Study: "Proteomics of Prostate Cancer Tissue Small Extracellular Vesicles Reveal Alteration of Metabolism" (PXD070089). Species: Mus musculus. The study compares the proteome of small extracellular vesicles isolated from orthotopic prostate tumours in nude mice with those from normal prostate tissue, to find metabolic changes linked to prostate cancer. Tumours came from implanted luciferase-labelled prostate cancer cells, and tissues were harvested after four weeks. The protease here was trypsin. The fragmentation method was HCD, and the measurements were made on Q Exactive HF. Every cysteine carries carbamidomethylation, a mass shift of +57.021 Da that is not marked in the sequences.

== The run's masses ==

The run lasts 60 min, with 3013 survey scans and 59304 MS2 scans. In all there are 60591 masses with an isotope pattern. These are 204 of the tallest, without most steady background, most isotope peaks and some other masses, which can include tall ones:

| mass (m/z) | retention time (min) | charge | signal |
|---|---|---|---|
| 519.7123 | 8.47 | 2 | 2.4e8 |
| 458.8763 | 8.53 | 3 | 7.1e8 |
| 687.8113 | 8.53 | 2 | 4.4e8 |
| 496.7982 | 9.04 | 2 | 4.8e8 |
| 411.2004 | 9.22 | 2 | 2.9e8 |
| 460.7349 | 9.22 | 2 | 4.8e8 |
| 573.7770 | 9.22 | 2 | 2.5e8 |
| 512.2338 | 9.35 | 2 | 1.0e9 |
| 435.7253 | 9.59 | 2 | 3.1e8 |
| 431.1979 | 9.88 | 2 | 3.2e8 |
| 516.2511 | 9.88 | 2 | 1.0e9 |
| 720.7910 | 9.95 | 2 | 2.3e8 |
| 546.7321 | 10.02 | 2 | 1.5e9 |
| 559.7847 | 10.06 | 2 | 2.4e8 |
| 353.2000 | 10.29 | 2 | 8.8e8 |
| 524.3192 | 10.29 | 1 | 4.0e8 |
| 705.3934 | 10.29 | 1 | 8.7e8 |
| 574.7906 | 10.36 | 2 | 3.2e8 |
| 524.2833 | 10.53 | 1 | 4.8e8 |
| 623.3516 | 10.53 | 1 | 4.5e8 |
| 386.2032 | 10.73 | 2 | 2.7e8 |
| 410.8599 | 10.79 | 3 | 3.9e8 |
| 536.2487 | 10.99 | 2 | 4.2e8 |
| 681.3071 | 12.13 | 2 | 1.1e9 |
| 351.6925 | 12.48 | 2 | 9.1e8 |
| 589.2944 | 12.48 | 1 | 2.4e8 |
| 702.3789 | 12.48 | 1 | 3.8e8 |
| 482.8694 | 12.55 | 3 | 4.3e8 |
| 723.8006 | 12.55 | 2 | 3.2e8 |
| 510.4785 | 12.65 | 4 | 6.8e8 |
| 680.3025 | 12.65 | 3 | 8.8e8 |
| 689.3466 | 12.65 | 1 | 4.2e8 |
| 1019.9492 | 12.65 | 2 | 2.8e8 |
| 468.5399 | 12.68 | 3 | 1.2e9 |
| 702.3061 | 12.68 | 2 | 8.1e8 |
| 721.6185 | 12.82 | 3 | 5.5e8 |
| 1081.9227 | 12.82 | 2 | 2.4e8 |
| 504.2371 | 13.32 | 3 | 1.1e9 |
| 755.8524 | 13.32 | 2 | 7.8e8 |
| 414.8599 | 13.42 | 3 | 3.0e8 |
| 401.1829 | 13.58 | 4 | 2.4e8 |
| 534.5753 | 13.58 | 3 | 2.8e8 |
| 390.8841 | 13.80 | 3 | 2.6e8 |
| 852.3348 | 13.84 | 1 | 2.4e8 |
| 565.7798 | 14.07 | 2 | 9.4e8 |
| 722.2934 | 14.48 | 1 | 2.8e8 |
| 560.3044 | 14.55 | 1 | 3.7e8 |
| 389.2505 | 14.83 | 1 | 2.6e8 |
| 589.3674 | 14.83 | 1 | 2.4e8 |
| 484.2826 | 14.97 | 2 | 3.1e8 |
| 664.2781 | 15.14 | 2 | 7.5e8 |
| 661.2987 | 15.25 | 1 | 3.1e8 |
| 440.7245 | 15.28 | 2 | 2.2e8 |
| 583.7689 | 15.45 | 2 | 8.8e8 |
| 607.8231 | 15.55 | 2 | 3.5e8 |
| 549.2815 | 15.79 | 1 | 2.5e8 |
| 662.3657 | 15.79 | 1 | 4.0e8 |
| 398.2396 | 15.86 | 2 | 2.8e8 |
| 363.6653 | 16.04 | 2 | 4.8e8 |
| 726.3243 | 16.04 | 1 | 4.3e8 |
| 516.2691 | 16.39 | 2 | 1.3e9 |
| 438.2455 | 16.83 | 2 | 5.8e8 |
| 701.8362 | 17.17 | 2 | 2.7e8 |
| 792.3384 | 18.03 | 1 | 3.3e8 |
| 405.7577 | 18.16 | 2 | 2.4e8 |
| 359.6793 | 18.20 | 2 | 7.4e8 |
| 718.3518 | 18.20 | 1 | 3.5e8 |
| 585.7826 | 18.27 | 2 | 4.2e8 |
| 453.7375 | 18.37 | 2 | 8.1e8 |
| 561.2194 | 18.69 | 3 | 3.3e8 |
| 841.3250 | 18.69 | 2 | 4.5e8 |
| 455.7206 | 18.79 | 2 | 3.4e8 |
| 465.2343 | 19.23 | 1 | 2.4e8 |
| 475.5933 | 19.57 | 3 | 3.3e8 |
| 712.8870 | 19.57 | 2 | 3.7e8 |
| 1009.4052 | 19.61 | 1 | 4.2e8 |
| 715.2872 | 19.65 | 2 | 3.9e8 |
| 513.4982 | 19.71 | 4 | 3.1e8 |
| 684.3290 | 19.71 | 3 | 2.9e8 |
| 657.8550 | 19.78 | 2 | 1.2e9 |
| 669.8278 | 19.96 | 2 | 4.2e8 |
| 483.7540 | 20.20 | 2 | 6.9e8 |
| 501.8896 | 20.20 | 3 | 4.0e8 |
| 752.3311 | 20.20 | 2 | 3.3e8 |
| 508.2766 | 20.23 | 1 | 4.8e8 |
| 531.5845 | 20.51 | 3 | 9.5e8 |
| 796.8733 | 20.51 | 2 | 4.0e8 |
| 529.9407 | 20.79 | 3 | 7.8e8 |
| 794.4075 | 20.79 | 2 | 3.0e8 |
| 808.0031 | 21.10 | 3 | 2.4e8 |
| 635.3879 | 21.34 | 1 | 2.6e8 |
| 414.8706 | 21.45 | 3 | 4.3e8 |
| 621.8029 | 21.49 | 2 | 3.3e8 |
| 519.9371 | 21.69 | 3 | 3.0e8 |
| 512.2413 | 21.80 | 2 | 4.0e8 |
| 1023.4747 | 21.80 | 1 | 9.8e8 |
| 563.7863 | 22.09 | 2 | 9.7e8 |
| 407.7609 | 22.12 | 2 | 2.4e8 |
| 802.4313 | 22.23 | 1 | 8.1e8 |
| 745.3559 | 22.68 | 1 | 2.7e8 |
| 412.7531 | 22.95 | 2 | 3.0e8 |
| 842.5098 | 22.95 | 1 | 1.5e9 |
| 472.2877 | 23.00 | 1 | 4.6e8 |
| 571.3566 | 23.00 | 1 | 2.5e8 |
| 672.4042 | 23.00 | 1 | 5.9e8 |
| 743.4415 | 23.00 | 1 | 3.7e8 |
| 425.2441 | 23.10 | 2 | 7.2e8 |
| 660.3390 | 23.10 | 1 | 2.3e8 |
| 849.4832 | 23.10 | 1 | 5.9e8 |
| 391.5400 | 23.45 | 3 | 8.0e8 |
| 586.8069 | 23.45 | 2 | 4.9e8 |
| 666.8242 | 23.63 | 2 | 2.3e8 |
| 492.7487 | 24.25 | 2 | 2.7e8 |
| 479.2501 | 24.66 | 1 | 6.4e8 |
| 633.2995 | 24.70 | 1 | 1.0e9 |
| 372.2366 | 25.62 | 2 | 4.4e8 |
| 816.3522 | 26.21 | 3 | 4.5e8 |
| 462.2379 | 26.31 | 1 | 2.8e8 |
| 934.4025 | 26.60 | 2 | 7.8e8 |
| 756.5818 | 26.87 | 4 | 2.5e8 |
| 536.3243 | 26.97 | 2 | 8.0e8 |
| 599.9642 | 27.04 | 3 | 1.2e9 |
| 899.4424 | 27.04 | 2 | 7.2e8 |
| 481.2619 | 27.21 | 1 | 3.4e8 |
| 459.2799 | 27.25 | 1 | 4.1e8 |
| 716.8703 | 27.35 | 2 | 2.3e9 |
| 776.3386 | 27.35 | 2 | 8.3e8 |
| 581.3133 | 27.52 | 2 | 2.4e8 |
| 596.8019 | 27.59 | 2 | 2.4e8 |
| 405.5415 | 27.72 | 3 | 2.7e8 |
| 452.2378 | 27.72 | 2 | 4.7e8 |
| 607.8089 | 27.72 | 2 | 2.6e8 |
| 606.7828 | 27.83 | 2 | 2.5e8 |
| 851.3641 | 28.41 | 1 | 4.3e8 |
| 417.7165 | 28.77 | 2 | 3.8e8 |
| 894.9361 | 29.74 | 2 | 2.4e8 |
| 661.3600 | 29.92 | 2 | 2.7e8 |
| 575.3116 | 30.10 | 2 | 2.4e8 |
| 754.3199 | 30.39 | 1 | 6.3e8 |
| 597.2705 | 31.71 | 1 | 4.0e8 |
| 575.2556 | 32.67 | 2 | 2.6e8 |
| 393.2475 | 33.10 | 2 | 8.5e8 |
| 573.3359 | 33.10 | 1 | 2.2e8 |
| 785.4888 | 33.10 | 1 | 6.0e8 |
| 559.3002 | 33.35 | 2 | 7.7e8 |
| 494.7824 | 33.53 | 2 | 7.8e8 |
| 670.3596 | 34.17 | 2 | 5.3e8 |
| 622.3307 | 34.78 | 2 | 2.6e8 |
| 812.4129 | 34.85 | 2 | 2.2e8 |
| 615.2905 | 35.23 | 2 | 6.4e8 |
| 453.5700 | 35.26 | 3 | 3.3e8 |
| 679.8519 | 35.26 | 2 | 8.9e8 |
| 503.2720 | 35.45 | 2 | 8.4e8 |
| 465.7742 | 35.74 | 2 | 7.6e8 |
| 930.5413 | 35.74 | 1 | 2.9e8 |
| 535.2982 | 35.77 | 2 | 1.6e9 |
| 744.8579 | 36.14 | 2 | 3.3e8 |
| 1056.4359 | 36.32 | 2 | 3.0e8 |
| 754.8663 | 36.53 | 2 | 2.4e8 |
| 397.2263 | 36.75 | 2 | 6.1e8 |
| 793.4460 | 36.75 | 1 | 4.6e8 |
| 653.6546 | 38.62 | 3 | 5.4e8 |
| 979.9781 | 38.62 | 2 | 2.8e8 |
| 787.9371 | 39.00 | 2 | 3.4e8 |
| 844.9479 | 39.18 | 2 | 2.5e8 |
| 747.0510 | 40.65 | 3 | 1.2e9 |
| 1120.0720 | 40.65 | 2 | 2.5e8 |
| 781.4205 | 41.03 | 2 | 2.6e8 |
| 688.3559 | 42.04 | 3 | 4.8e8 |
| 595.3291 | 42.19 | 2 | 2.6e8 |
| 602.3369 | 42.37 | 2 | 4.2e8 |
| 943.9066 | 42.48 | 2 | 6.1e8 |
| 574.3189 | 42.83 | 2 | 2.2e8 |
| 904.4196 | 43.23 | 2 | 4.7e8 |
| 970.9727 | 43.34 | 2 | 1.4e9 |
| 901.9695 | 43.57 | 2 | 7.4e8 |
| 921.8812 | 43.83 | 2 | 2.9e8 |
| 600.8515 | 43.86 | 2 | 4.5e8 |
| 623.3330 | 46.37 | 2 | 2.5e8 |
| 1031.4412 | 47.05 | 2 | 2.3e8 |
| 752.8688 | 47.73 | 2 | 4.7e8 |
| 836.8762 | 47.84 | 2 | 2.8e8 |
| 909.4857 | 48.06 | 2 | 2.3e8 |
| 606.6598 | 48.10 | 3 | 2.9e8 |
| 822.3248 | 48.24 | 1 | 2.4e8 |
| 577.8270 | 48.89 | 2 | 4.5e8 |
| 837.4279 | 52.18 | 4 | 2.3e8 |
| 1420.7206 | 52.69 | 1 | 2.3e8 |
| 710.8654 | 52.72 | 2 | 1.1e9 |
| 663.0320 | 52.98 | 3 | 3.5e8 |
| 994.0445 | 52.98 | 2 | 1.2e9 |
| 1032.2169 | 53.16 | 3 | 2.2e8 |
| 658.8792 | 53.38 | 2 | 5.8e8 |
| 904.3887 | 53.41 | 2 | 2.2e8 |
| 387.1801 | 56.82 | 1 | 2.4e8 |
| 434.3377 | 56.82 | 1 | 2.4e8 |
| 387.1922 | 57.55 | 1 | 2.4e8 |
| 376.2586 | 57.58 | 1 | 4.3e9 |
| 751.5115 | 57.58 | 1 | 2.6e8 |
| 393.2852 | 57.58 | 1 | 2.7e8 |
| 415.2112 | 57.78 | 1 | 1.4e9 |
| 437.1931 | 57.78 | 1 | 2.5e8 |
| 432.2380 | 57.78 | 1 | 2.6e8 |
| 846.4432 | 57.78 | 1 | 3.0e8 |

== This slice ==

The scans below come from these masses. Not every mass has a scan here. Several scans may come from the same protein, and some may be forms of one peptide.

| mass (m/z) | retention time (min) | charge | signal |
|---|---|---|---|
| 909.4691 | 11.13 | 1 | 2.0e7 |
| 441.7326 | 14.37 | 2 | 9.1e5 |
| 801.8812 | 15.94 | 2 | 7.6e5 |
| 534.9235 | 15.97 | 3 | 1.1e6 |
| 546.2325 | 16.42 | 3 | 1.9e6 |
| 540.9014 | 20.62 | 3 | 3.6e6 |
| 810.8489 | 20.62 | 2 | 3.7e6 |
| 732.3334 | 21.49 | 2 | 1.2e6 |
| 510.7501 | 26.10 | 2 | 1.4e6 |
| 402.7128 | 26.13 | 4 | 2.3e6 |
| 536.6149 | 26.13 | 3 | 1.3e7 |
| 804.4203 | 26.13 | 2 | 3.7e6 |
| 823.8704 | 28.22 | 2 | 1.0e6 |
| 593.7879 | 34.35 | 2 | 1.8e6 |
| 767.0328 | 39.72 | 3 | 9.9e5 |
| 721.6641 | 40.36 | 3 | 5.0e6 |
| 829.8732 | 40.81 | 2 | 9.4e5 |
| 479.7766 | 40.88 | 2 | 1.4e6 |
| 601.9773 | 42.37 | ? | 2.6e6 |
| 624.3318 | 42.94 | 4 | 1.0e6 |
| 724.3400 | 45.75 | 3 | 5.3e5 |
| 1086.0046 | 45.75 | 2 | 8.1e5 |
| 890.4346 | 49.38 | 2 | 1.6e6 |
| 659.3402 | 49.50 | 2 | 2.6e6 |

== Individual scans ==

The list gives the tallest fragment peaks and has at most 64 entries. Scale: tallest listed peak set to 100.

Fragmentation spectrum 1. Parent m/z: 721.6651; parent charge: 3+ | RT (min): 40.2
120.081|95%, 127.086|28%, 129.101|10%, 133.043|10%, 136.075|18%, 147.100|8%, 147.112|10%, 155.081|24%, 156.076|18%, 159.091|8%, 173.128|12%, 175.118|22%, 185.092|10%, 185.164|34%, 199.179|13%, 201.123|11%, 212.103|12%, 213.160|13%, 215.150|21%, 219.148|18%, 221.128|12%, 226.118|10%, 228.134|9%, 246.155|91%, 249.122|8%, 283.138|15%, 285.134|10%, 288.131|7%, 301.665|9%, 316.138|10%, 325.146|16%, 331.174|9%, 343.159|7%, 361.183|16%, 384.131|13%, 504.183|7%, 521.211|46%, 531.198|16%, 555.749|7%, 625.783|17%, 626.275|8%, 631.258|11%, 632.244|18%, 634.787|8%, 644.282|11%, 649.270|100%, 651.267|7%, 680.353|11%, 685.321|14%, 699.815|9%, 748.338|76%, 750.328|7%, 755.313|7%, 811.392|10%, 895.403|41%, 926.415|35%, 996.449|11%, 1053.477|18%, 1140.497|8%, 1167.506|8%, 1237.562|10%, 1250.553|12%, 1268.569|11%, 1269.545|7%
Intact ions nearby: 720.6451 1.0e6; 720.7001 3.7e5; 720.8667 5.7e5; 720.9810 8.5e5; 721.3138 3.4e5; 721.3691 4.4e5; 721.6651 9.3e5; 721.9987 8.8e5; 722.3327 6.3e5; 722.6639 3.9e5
Fragment ions: 175.118 [y(1) +R], 246.155 [y(2) +A], 361.183 [y(3) +D], 521.211 [y(4) +C], 649.270 [y(5) +Q], 748.338 [y(6) +V], 895.403 [y(7) +F], 996.449 [y(8) +T], 1053.477 [y(9) +G], 1140.497 [y(10) +S], 1237.562 [y(11) +P], 155.081 [b(2) +GP], 283.138 [b(3) +Q], 680.353 [b(6) +LFH], 811.392 [b(7) +M], 926.415 [b(8) +D], 555.749 [b(10)++ +PS], 1167.506 [b(11) +G], 1268.569 [b(12) +T], 634.787 [b(12)++], 504.183 [y(4)-NH3], 631.258 [y(5)-H2O], 632.244 [y(5)-NH3], 316.138 [y(5)-H2O++], 1250.553 [b(12)-H2O], 625.783 [b(12)-H2O++], 626.275 [b(12)-NH3++], 699.815 [b(13)-NH3++], 127.086 [a(2)], 185.092 [internal PS], 221.128 [internal TF-CO], 226.118 [internal PQ], 228.134 [internal VQ], 249.122 [internal TF], 285.134 [internal FH], 343.159 [internal PSGT], 384.131 [internal HMD], 531.198 [internal FHMD], 120.081 [Imm-F], 133.043 [Imm-C(cam)]
Leading candidate: GPQLFHMDPSGTFVQCDAR (99%)
Source protein: Proteasome subunit alpha type-5 (Psma5, Q9Z2U1)

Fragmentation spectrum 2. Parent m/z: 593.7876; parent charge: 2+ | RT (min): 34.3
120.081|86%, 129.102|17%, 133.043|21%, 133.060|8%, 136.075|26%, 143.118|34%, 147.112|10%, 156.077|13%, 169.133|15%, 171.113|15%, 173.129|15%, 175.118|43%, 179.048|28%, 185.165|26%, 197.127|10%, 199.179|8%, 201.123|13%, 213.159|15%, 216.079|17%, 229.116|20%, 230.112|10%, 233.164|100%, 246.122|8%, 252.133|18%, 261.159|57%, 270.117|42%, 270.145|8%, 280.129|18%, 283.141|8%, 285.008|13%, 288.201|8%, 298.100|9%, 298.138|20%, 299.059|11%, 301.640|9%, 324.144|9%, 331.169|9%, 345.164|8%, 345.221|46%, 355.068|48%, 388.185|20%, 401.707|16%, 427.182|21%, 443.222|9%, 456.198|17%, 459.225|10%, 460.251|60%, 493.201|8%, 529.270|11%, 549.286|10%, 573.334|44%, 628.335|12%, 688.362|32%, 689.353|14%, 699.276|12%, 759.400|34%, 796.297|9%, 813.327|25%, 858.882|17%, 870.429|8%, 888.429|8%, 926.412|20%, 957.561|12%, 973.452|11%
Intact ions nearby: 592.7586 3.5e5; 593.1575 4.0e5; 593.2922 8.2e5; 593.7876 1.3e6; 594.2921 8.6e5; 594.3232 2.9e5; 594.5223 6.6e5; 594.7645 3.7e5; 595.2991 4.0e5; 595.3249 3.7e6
Fragment ions: 133.060 [y(1) +N], 270.117 [y(2) +H], 456.198 [y(3) +W], 699.276 [y(5) +NE], 813.327 [y(6) +N], 926.412 [y(7) +I], 261.159 [b(2) +IF], 796.297 [y(6)-NH3], 233.164 [a(2)], 120.081 [Imm-F]
Leading candidate: IFINNEWHN (99%)
Source protein: Aldehyde dehydrogenase 1A1 (Aldh1a1, P24549)

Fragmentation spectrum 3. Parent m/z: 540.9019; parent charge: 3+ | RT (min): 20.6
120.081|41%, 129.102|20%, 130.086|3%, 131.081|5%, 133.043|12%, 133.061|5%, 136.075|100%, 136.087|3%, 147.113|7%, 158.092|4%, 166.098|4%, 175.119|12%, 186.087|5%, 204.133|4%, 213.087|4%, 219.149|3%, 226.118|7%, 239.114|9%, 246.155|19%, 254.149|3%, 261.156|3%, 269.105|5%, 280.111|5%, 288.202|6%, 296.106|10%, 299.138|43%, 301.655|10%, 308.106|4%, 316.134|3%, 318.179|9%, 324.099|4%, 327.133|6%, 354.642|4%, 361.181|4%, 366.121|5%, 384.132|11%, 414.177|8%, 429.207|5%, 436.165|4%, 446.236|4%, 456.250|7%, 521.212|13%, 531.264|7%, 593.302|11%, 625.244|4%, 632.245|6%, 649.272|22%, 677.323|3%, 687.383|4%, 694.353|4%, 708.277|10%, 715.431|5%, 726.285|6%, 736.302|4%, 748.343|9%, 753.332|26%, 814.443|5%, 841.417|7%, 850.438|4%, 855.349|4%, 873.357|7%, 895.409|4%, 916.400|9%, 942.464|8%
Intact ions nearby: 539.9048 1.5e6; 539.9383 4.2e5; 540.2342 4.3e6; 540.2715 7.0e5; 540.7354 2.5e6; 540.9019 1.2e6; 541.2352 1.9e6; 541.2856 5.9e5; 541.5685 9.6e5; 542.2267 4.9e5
Compared with scan 1, this peptide measures about 542.29 Da lighter. The peaks in common include that scan's y(1), y(2), y(3), y(4), y(5), y(6) and y(7). Moved by the same mass: scan 1's b(7) to 269.105 (b(2) here), b(8) to 384.132 (b(3) here), b(12) to 726.285 (b(7) here).
Fragment ions: 175.119 [y(1) +R], 246.155 [y(2) +A], 361.181 [y(3) +D], 521.212 [y(4) +C], 649.272 [y(5) +Q], 748.343 [y(6) +V], 895.409 [y(7) +F], 269.105 [b(2) +HM], 384.132 [b(3) +D], 625.244 [b(6) +PSG], 726.285 [b(7) +T], 873.357 [b(8) +F], 158.092 [y(1)-NH3], 632.245 [y(5)-NH3], 316.134 [y(5)-H2O++], 366.121 [b(3)-H2O], 708.277 [b(7)-H2O], 354.642 [b(7)-H2O++], 855.349 [b(8)-H2O], 120.081 [Imm-F], 133.043 [Imm-C(cam)]
Leading candidate: HMDPSGTFVQCDAR (99%)
Source protein: Proteasome subunit alpha type-5 (Psma5, Q9Z2U1)

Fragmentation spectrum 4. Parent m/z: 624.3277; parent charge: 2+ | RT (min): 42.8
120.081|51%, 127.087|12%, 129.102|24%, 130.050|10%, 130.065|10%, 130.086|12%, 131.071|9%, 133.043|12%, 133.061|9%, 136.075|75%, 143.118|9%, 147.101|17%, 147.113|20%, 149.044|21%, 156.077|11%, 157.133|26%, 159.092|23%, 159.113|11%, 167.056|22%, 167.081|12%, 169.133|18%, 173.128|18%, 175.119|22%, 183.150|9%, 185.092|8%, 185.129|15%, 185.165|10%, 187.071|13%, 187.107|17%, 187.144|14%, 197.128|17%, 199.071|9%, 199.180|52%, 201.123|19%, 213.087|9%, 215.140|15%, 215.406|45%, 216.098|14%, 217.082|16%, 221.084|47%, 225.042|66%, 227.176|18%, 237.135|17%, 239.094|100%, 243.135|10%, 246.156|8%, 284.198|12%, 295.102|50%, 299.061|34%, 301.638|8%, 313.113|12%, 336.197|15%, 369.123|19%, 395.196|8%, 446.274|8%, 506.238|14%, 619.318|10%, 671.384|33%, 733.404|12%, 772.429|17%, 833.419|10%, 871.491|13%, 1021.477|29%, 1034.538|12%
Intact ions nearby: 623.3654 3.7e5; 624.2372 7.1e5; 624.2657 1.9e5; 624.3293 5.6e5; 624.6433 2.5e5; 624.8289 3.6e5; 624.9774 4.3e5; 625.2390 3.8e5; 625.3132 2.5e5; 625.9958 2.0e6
Fragment ions: 147.113 [y(1) +K], 506.238 [y(4) +CQA], 619.318 [y(5) +L], 833.419 [y(7) +DV], 1021.477 [y(9) +GM], 227.176 [b(2) +IL], 284.198 [b(3) +G], 129.102 [y(1)-H2O], 130.086 [y(1)-NH3], 201.123 [y(2)-NH3], 199.180 [a(2)], 133.043 [Imm-C(cam)]
Leading candidate: ILGMDVLCQAK (90%)
Source protein: Spliceosome RNA helicase Ddx39b (Ddx39b, Q9Z1N5) (or a close relative)

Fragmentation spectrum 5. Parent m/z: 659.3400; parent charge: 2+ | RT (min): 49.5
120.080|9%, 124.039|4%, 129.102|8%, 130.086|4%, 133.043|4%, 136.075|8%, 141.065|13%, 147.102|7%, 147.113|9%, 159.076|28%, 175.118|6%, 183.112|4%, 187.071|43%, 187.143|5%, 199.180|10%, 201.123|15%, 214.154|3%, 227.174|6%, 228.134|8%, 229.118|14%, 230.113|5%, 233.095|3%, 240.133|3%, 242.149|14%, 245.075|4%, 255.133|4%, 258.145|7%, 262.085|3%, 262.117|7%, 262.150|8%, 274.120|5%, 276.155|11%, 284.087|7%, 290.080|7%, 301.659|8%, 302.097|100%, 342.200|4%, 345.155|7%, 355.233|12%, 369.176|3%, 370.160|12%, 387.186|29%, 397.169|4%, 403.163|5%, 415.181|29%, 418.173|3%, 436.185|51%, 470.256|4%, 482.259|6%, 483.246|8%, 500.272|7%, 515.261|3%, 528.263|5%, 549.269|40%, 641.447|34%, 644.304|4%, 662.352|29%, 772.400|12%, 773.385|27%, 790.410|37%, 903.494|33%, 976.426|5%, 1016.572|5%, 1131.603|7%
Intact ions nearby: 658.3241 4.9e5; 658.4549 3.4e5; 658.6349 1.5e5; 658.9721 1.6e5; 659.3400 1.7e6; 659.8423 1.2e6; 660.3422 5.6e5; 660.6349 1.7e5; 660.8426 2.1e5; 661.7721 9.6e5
Fragment ions: 147.113 [y(1) +K], 276.155 [y(2) +E], 436.185 [y(3) +C], 549.269 [y(4) +L], 662.352 [y(5) +I], 790.410 [y(6) +Q], 903.494 [y(7) +I], 1016.572 [y(8) +L], 1131.603 [y(9) +D], 187.071 [b(2) +GE], 302.097 [b(3) +D], 415.181 [b(4) +L], 528.263 [b(5) +I], 129.102 [y(1)-H2O], 130.086 [y(1)-NH3], 258.145 [y(2)-H2O], 418.173 [y(3)-H2O], 772.400 [y(6)-H2O], 773.385 [y(6)-NH3], 284.087 [b(3)-H2O], 397.169 [b(4)-H2O], 159.076 [a(2)], 387.186 [a(4)], 500.272 [a(5)], 199.180 [internal LI-CO], 201.123 [internal DL-CO], 214.154 [internal IQ-CO], 227.174 [internal LI], 229.118 [internal DL], 242.149 [internal IQ], 245.075 [internal ED], 262.085 [internal CE-CO], 274.120 [internal LC], 290.080 [internal CE], 342.200 [internal DLI], 355.233 [internal LIQ], 403.163 [internal LCE], 470.256 [internal DLIQ], 515.261 [internal QILC], 133.043 [Imm-C(cam)]
Leading candidate: GEDLIQILCEK (99%)
Source protein: Hematopoietic progenitor cell antigen CD34 (Cd34, Q64314)

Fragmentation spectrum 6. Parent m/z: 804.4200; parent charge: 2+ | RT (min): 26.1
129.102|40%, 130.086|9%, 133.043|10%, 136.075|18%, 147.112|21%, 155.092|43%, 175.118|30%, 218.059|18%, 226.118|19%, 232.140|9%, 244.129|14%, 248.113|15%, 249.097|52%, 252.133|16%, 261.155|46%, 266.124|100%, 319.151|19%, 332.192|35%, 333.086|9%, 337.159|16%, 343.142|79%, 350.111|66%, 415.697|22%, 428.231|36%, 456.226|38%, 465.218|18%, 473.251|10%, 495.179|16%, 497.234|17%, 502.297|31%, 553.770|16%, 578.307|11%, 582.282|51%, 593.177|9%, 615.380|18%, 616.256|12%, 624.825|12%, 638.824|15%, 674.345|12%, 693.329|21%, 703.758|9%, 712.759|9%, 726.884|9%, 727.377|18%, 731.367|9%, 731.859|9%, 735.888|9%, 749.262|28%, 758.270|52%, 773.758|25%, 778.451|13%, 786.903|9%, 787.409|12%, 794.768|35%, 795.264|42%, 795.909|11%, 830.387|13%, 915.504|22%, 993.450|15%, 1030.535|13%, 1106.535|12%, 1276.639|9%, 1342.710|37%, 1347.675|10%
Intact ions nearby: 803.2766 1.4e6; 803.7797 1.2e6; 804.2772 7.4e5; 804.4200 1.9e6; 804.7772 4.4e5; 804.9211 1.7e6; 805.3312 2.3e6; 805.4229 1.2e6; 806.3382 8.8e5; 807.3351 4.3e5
Fragment ions: 147.112 [y(1) +K], 261.155 [y(2) +N], 332.192 [y(3) +A], 502.297 [y(5) +GL], 615.380 [y(6) +L], 778.451 [y(7) +Y], 915.504 [y(8) +H], 1030.535 [y(9) +D], 1342.710 [y(12) +AQI], 735.888 [y(13)++ +Q], 266.124 [b(2) +HQ], 337.159 [b(3) +A], 465.218 [b(4) +Q], 578.307 [b(5) +I], 693.329 [b(6) +D], 830.387 [b(7) +H], 415.697 [b(7)++], 993.450 [b(8) +Y], 497.234 [b(8)++], 1106.535 [b(9) +L], 553.770 [b(9)++], 582.282 [b(10)++ +G], 1276.639 [b(11) +L], 638.824 [b(11)++], 1347.675 [b(12) +A], 674.345 [b(12)++], 731.367 [b(13)++ +N], 129.102 [y(1)-H2O], 130.086 [y(1)-NH3], 244.129 [y(2)-NH3], 726.884 [y(13)-H2O++], 727.377 [y(13)-NH3++], 248.113 [b(2)-H2O], 249.097 [b(2)-NH3], 319.151 [b(3)-H2O], 795.909 [precursor-NH3++], 136.075 [Imm-Y]
Leading candidate: HQAQIDHYLGLANK (99%)
Source protein: Reticulon-4 (Rtn4, Q99P72)

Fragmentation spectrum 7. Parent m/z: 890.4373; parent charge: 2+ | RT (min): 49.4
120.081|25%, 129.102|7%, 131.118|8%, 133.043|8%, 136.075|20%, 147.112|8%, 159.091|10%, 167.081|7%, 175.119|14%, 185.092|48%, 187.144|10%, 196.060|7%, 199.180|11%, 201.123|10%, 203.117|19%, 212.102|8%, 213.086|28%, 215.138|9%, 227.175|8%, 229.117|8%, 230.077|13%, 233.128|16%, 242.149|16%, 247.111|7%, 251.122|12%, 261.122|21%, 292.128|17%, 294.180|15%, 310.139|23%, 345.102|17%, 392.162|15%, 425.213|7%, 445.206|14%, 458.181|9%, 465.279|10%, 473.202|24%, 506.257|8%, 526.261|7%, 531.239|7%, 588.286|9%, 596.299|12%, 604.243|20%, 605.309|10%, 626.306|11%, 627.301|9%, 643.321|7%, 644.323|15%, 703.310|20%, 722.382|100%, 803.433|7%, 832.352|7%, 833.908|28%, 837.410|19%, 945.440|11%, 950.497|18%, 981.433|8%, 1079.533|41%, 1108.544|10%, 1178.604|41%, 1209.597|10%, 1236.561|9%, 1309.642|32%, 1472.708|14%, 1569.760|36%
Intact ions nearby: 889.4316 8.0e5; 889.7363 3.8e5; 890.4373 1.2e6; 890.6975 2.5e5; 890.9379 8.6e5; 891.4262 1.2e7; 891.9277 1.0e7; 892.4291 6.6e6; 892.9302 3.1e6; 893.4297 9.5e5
Fragment ions: 147.112 [y(1) +K], 981.433 [y(8)], 242.149 [b(2) +IQ], 129.102 [y(1)-H2O], 159.091 [Imm-W]
Leading candidate: IQTLDDLTWMDAETK (20%) or MHRTQGSFPQDTFVK as its M+1 isotope (5%)
Source protein: Neprilysin (Mme, Q61391), if the peptide is right

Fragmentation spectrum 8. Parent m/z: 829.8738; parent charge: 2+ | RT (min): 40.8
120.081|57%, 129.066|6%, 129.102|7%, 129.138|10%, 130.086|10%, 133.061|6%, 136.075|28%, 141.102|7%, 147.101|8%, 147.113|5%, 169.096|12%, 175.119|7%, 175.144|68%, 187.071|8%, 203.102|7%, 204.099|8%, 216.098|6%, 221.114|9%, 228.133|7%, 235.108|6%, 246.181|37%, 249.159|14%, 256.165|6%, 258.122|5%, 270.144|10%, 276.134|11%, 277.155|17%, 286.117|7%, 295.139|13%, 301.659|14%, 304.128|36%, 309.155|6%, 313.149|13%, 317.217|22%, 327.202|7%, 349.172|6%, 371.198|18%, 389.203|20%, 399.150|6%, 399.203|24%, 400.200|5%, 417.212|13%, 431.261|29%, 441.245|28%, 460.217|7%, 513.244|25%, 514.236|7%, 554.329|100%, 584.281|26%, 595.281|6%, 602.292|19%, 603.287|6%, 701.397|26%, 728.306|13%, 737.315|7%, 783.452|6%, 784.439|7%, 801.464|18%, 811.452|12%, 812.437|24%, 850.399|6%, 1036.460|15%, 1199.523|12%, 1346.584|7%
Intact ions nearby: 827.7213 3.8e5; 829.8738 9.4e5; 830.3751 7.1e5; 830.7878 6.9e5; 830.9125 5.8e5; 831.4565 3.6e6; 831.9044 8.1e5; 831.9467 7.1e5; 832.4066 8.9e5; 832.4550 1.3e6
Fragment ions: 147.113 [y(1) +K], 349.172 [y(3) +SD], 737.315 [y(6) +CDL], 850.399 [y(7) +L], 1036.460 [y(9) +GE], 1199.523 [y(10) +Y], 1346.584 [y(11) +F], 313.149 [b(3) +PSQ], 460.217 [b(4) +F], 129.102 [y(1)-H2O], 130.086 [y(1)-NH3], 295.139 [b(3)-H2O], 120.081 [Imm-F], 136.075 [Imm-Y]
Leading candidate: PSQFYGELCDLSDK (95%)
Source protein: Complement component C8 beta chain (C8b, Q8BH35)

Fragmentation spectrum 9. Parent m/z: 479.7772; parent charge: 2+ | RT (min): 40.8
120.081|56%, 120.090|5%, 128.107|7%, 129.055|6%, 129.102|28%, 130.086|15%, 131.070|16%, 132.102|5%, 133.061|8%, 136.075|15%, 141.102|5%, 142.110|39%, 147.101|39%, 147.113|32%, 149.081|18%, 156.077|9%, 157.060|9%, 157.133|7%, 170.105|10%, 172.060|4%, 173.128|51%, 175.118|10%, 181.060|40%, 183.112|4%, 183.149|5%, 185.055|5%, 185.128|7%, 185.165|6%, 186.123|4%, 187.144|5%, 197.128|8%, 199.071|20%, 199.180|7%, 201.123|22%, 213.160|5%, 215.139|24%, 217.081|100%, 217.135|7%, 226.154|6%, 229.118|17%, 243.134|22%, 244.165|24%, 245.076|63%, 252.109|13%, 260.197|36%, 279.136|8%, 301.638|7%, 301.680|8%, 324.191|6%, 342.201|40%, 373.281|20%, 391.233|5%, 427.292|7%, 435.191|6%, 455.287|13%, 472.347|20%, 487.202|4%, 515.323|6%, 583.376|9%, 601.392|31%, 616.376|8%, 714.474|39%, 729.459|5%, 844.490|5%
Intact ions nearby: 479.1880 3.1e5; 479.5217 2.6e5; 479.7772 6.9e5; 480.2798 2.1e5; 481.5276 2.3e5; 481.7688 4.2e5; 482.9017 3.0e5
Fragment ions: 147.113 [y(1) +K], 260.197 [y(2) +L], 373.281 [y(3) +I], 472.347 [y(4) +V], 601.392 [y(5) +E], 714.474 [y(6) +L], 245.076 [b(2) +DE], 487.202 [b(4) +LE], 129.102 [y(1)-H2O], 130.086 [y(1)-NH3], 583.376 [y(5)-H2O], 217.081 [a(2)], 324.191 [internal LEV-H2O], 342.201 [internal LEV], 455.287 [internal LEVI]
Leading candidate: DELEVILK (99%)
Source protein: Neprilysin (Mme, Q61391) (or a close relative)

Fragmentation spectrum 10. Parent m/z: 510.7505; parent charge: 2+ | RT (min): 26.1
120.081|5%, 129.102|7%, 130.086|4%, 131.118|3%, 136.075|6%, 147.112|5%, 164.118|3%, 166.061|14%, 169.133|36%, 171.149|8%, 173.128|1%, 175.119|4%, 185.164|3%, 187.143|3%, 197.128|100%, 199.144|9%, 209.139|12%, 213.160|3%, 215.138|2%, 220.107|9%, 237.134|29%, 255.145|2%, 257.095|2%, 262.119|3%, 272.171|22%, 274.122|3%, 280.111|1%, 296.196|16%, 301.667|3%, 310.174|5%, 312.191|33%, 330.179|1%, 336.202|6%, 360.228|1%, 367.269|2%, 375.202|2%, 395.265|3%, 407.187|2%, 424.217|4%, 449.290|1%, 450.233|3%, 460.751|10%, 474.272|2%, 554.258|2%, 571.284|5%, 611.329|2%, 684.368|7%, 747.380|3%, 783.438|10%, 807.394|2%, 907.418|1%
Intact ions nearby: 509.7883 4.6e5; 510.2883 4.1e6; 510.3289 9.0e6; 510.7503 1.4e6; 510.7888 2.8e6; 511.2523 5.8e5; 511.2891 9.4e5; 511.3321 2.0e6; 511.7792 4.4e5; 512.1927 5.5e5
Fragment ions: 175.119 [y(1) +R], 272.171 [y(2) +P], 747.380 [y(6)], 907.418 [y(7) +C], 274.122 [b(2) +IC], 255.145 [y(2)-NH3], 120.081 [Imm-F]
Leading candidate: ICFVNDPR (45%)
Source protein: Bleomycin hydrolase (Blmh, Q8R016), if the peptide is right

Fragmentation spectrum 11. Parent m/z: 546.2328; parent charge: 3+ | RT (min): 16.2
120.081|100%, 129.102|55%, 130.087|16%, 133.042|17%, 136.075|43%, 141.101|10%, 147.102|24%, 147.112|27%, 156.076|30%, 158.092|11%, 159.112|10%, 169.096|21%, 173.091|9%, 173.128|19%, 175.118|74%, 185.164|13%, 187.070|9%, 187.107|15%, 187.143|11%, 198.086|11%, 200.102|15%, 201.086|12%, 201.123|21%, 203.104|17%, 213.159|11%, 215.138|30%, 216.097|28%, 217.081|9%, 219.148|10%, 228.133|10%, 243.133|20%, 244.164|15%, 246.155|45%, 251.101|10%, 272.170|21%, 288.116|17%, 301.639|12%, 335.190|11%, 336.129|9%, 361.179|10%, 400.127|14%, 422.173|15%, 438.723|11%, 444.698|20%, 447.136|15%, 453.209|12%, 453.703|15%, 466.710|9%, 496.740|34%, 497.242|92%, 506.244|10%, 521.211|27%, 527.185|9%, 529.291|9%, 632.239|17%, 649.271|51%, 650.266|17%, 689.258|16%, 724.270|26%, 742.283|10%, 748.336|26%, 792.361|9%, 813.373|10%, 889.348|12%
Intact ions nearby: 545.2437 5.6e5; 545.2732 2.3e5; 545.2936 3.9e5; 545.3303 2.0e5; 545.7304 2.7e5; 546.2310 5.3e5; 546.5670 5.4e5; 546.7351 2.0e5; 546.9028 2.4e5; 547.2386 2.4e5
Relative to scan 3, this peptide measures about 15.99 Da heavier. Shared peaks include that scan's y(1), y(2), y(3), y(4), y(5) and y(6). Moved by the same mass: that scan's b(3) to 400.127, b(7) to 742.283, b(8) to 889.348.
Fragment ions: 175.118 [y(1) +R], 246.155 [y(2) +A], 361.179 [y(3) +D], 521.211 [y(4) +C], 649.271 [y(5) +Q], 748.336 [y(6) +V], 400.127 [b(3) +HM(ox)D], 742.283 [b(7)], 889.348 [b(8) +F], 158.092 [y(1)-NH3], 632.239 [y(5)-NH3], 336.129 [b(3)-CH4SO], 724.270 [b(7)-H2O], 120.081 [Imm-F], 133.042 [Imm-C(cam)]
Leading candidate: HM(ox)DPSGTFVQCDAR (98%)
Source protein: Proteasome subunit alpha type-5 (Psma5, Q9Z2U1)

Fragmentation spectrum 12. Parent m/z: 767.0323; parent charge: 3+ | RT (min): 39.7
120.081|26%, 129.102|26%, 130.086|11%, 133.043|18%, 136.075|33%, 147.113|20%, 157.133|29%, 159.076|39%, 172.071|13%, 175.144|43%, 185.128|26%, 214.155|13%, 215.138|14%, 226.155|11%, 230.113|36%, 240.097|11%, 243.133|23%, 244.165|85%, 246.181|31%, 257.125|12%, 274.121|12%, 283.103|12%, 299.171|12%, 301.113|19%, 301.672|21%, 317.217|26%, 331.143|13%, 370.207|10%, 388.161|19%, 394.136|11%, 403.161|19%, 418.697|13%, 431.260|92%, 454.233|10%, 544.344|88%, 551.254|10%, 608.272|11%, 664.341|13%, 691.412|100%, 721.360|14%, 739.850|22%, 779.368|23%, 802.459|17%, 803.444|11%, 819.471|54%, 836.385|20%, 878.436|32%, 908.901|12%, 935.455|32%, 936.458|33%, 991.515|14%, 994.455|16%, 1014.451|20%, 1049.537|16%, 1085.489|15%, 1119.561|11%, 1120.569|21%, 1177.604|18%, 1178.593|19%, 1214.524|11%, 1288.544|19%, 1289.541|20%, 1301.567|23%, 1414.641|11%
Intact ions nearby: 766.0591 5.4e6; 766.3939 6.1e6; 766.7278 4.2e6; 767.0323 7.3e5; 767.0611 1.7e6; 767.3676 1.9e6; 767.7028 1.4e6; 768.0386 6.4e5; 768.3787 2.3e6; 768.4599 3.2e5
Fragment ions: 147.113 [y(1) +K], 1014.451 [y(8)], 1085.489 [y(9) +A], 1214.524 [y(10) +E], 1301.567 [y(11) +S], 1414.641 [y(12) +L], 908.901 [y(15)++ +CLE], 185.128 [b(2) +LA], 370.207 [b(4) +QG], 129.102 [y(1)-H2O], 130.086 [y(1)-NH3], 157.133 [a(2)], 120.081 [Imm-F], 133.043 [Imm-C(cam)]
Leading candidate: LAQGICLELSEASSCEEFKK (90%)
Source protein: Hematopoietic progenitor cell antigen CD34 (Cd34, Q64314)

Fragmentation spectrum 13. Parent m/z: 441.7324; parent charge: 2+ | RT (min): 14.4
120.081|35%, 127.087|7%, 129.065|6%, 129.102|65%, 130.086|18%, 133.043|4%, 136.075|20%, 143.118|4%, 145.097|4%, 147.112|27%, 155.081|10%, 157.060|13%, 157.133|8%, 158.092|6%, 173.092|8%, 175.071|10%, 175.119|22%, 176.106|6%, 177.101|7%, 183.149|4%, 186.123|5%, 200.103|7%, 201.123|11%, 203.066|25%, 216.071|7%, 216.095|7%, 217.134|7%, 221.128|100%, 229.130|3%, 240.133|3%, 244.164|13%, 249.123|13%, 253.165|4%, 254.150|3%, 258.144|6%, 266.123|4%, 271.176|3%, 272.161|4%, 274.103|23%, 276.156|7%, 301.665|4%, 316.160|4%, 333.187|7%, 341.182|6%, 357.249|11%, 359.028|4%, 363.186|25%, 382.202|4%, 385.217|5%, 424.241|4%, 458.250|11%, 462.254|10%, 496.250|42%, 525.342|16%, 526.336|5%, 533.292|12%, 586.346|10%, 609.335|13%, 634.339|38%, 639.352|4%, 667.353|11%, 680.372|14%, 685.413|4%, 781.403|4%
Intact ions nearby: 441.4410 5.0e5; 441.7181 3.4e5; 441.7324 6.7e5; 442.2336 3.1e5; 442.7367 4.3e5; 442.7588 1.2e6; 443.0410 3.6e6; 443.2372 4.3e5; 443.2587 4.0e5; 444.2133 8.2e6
Fragment ions: 147.112 [y(1) +K], 276.156 [y(2) +E], 363.186 [y(3) +S], 462.254 [y(4) +V], 533.292 [y(5) +A], 634.339 [y(6) +T], 781.403 [y(7) +F], 249.123 [b(2) +TF], 129.102 [y(1)-H2O], 130.086 [y(1)-NH3], 258.144 [y(2)-H2O], 382.202 [y(7)-H2O++], 221.128 [a(2)], 254.150 [internal TAV-H2O], 272.161 [internal TAV], 120.081 [Imm-F]
Leading candidate: TFTAVSEK (99%)
Source protein: Bleomycin hydrolase (Blmh, Q8R016)

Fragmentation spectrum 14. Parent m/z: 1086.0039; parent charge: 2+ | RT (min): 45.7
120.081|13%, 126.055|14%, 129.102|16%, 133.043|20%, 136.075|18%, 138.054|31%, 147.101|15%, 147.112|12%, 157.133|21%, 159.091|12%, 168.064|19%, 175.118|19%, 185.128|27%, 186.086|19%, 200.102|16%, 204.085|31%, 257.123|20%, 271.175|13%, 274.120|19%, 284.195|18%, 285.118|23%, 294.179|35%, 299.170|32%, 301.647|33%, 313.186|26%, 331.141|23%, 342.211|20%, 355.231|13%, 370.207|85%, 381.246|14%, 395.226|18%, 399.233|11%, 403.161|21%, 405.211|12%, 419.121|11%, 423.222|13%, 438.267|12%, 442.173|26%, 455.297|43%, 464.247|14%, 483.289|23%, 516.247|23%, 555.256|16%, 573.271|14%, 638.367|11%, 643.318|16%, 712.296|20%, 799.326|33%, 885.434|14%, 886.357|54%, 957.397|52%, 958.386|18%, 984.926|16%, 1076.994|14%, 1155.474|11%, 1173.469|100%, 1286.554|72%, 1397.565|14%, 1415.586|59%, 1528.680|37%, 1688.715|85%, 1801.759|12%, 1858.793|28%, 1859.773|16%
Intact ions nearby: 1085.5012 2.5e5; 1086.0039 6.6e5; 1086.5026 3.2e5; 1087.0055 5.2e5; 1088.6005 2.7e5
Compared with scan 12, the neutral mass is about 128.08 Da lighter. Recurring here: scan 12's b(2), b(4) and y(1). Moved by the same mass: that scan's y(8) to 886.357 (y(7) here), y(9) to 957.397 (y(8) here), y(11) to 1173.469 (y(10) here), y(12) to 1286.554 (y(11) here).
Fragment ions: 147.112 [y(1) +K], 294.179 [y(2) +F], 423.222 [y(3) +E], 712.296 [y(5) +CE], 799.326 [y(6) +S], 886.357 [y(7) +S], 957.397 [y(8) +A], 1173.469 [y(10) +SE], 1286.554 [y(11) +L], 1415.586 [y(12) +E], 1528.680 [y(13) +L], 1688.715 [y(14) +C], 185.128 [b(2) +LA], 313.186 [b(3) +Q], 370.207 [b(4) +G], 483.289 [b(5) +I], 643.318 [b(6) +C], 129.102 [y(1)-H2O], 405.211 [y(3)-H2O], 984.926 [y(17)-H2O++], 157.133 [a(2)], 342.211 [a(4)], 455.297 [a(5)], 1076.994 [precursor-H2O++], 186.086 [internal QG], 200.102 [internal AQ], 257.123 [internal AQG], 274.120 [internal IC], 299.170 [internal QGI], 331.141 [internal GIC], 403.161 [internal CLE], 419.121 [internal CEE], 516.247 [internal ICLE], 120.081 [Imm-F], 133.043 [Imm-C(cam)]
Leading candidate: LAQGICLELSEASSCEEFK (99%)
Source protein: Hematopoietic progenitor cell antigen CD34 (Cd34, Q64314)

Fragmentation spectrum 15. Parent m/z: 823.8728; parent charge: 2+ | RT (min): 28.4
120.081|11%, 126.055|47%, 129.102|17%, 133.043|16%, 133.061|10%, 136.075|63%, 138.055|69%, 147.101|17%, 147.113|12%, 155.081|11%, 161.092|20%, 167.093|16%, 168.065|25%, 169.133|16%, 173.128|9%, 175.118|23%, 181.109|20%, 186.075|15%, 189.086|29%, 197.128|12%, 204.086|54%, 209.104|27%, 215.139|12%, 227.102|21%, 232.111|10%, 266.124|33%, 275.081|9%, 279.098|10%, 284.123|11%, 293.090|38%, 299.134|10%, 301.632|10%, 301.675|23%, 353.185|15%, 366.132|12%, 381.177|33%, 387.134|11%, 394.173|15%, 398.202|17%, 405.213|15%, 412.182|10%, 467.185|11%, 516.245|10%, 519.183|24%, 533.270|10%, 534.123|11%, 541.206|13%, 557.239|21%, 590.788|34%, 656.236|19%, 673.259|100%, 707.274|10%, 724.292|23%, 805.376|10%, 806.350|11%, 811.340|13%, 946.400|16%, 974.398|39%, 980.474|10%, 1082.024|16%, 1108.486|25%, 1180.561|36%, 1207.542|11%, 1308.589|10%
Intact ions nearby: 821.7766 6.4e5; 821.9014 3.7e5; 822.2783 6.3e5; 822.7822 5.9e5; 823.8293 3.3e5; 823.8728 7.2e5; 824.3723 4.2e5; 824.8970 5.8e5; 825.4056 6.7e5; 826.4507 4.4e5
Fragment ions: 147.113 [y(1) +K], 394.173 [y(3) +SC], 557.239 [y(4) +Y], 1180.561 [y(10)], 590.788 [y(10)++], 189.086 [b(2) +TS], 467.185 [b(4) +YD], 129.102 [y(1)-H2O], 974.398 [b(9)-NH3], 161.092 [a(2)], 284.123 [internal PGE], 366.132 [internal SYD], 412.182 [internal PGEQ], 133.043 [Imm-C(cam)], 136.075 [Imm-Y]
Leading candidate: TSYDPGEQIVYSCK (70%)
Source protein: Beta-2-glycoprotein 1 (Apoh, Q01339), if the peptide is right

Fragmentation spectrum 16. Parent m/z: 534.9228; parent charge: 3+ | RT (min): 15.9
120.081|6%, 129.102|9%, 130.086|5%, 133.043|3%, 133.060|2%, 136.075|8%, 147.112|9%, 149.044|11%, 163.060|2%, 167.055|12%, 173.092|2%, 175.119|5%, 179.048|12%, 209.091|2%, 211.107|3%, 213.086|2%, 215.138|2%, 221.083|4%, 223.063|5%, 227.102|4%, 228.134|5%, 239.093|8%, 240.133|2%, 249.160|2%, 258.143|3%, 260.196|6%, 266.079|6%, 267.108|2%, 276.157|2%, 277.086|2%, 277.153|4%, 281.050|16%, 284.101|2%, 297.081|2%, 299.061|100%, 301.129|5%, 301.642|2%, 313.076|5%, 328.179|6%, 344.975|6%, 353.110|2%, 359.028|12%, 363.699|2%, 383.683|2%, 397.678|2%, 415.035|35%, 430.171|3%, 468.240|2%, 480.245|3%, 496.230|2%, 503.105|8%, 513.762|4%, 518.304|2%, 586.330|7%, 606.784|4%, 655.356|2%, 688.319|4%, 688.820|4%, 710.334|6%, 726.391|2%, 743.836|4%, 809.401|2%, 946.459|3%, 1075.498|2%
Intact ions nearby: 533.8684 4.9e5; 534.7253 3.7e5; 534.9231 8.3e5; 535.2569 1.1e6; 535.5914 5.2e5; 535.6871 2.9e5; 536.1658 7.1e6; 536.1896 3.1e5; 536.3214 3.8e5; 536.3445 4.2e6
Fragment ions: 147.112 [y(1) +K], 276.157 [y(2) +E], 480.245 [y(4) +GF], 710.334 [y(6) +TE], 809.401 [y(7) +V], 946.459 [y(8) +H], 1075.498 [y(9) +E], 606.784 [y(10)++ +H], 688.319 [y(11)++ +Y], 228.134 [b(2) +VQ], 397.678 [b(6)++], 129.102 [y(1)-H2O], 130.086 [y(1)-NH3], 258.143 [y(2)-H2O], 743.836 [y(12)-NH3++], 211.107 [b(2)-NH3], 120.081 [Imm-F], 136.075 [Imm-Y], 688.820 [y(11)++ isotope]
Leading candidate: VQYHEHVTEGFEK (99%)
Source protein: Prostaglandin reductase 1 (Ptgr1, Q4FJY5)

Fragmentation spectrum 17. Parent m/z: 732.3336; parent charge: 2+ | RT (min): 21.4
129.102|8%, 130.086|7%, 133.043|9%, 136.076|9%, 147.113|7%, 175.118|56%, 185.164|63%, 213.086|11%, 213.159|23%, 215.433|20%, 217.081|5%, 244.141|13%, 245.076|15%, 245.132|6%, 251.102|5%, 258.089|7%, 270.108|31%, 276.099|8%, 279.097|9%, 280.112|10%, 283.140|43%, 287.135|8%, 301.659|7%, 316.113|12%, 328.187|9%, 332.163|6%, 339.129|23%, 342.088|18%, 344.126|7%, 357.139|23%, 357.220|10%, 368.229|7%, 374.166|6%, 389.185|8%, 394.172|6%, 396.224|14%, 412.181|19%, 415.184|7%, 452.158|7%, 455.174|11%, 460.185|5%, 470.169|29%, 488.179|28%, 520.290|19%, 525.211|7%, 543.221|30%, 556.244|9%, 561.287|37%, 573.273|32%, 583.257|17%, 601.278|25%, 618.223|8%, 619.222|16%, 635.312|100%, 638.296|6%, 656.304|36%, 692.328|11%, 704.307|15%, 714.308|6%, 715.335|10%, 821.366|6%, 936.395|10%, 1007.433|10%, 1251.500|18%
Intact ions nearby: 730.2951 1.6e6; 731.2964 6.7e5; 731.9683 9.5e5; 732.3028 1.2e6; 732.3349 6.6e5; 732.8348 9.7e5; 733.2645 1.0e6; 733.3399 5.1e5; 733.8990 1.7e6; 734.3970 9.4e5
Fragment ions: 147.113 [y(1) +K], 561.287 [y(5)], 692.328 [y(6) +M], 821.366 [y(7) +E], 936.395 [y(8) +D], 1007.433 [y(9) +A], 1251.500 [y(11) +DE], 213.159 [b(2) +LV], 328.187 [b(3) +D], 129.102 [y(1)-H2O], 130.086 [y(1)-NH3], 460.185 [y(8)-NH3++], 185.164 [a(2)]
Leading candidate: LVDEADEMPSTEK (99%)
Source protein: Filamin-C (Flnc, Q8VHX6)

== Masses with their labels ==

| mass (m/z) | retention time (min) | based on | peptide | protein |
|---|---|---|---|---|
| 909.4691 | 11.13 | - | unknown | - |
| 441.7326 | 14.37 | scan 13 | TFTAVSEK | Blmh |
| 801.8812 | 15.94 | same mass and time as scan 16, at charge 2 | VQYHEHVTEGFEK | Ptgr1 |
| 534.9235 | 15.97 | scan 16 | VQYHEHVTEGFEK | Ptgr1 |
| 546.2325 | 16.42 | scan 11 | HM(ox)DPSGTFVQCDAR | Psma5 |
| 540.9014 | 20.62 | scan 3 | HMDPSGTFVQCDAR | Psma5 |
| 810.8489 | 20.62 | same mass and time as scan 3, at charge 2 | HMDPSGTFVQCDAR | Psma5 |
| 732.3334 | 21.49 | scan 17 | LVDEADEMPSTEK | Flnc |
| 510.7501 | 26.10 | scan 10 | ICFVNDPR (only a guess) | Blmh, if the peptide is right |
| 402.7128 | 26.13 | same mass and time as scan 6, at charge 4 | HQAQIDHYLGLANK | Rtn4 |
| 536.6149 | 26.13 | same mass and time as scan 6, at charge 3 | HQAQIDHYLGLANK | Rtn4 |
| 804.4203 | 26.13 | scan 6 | HQAQIDHYLGLANK | Rtn4 |
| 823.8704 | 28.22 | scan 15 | TSYDPGEQIVYSCK (uncertain) | Apoh, if the peptide is right |
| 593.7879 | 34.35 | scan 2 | IFINNEWHN | Aldh1a1 |
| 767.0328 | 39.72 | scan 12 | LAQGICLELSEASSCEEFKK | Cd34 |
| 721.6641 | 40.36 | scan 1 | GPQLFHMDPSGTFVQCDAR | Psma5 |
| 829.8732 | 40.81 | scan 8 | PSQFYGELCDLSDK | C8b |
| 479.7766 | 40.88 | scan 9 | DELEVILK | Mme (or a close relative) |
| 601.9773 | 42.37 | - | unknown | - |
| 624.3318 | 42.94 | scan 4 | ILGMDVLCQAK | Ddx39b (or a close relative) |
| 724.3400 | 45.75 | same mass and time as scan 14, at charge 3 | LAQGICLELSEASSCEEFK | Cd34 |
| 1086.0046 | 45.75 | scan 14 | LAQGICLELSEASSCEEFK | Cd34 |
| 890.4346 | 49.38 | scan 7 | IQTLDDLTWMDAETK (only a guess) | Mme, if the peptide is right |
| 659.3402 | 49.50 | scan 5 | GEDLIQILCEK | Cd34 |

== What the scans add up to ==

- Scans 1, 3 and 11: 2 peptides of Proteasome subunit alpha type-5 (Psma5, Q9Z2U1). These scans cover residues 150-168 of its 241 residues.
- Scans 5, 12 and 14: 3 peptides of Hematopoietic progenitor cell antigen CD34 (Cd34, Q64314). These scans cover residues 182-201 and 204-214 of its 382 residues.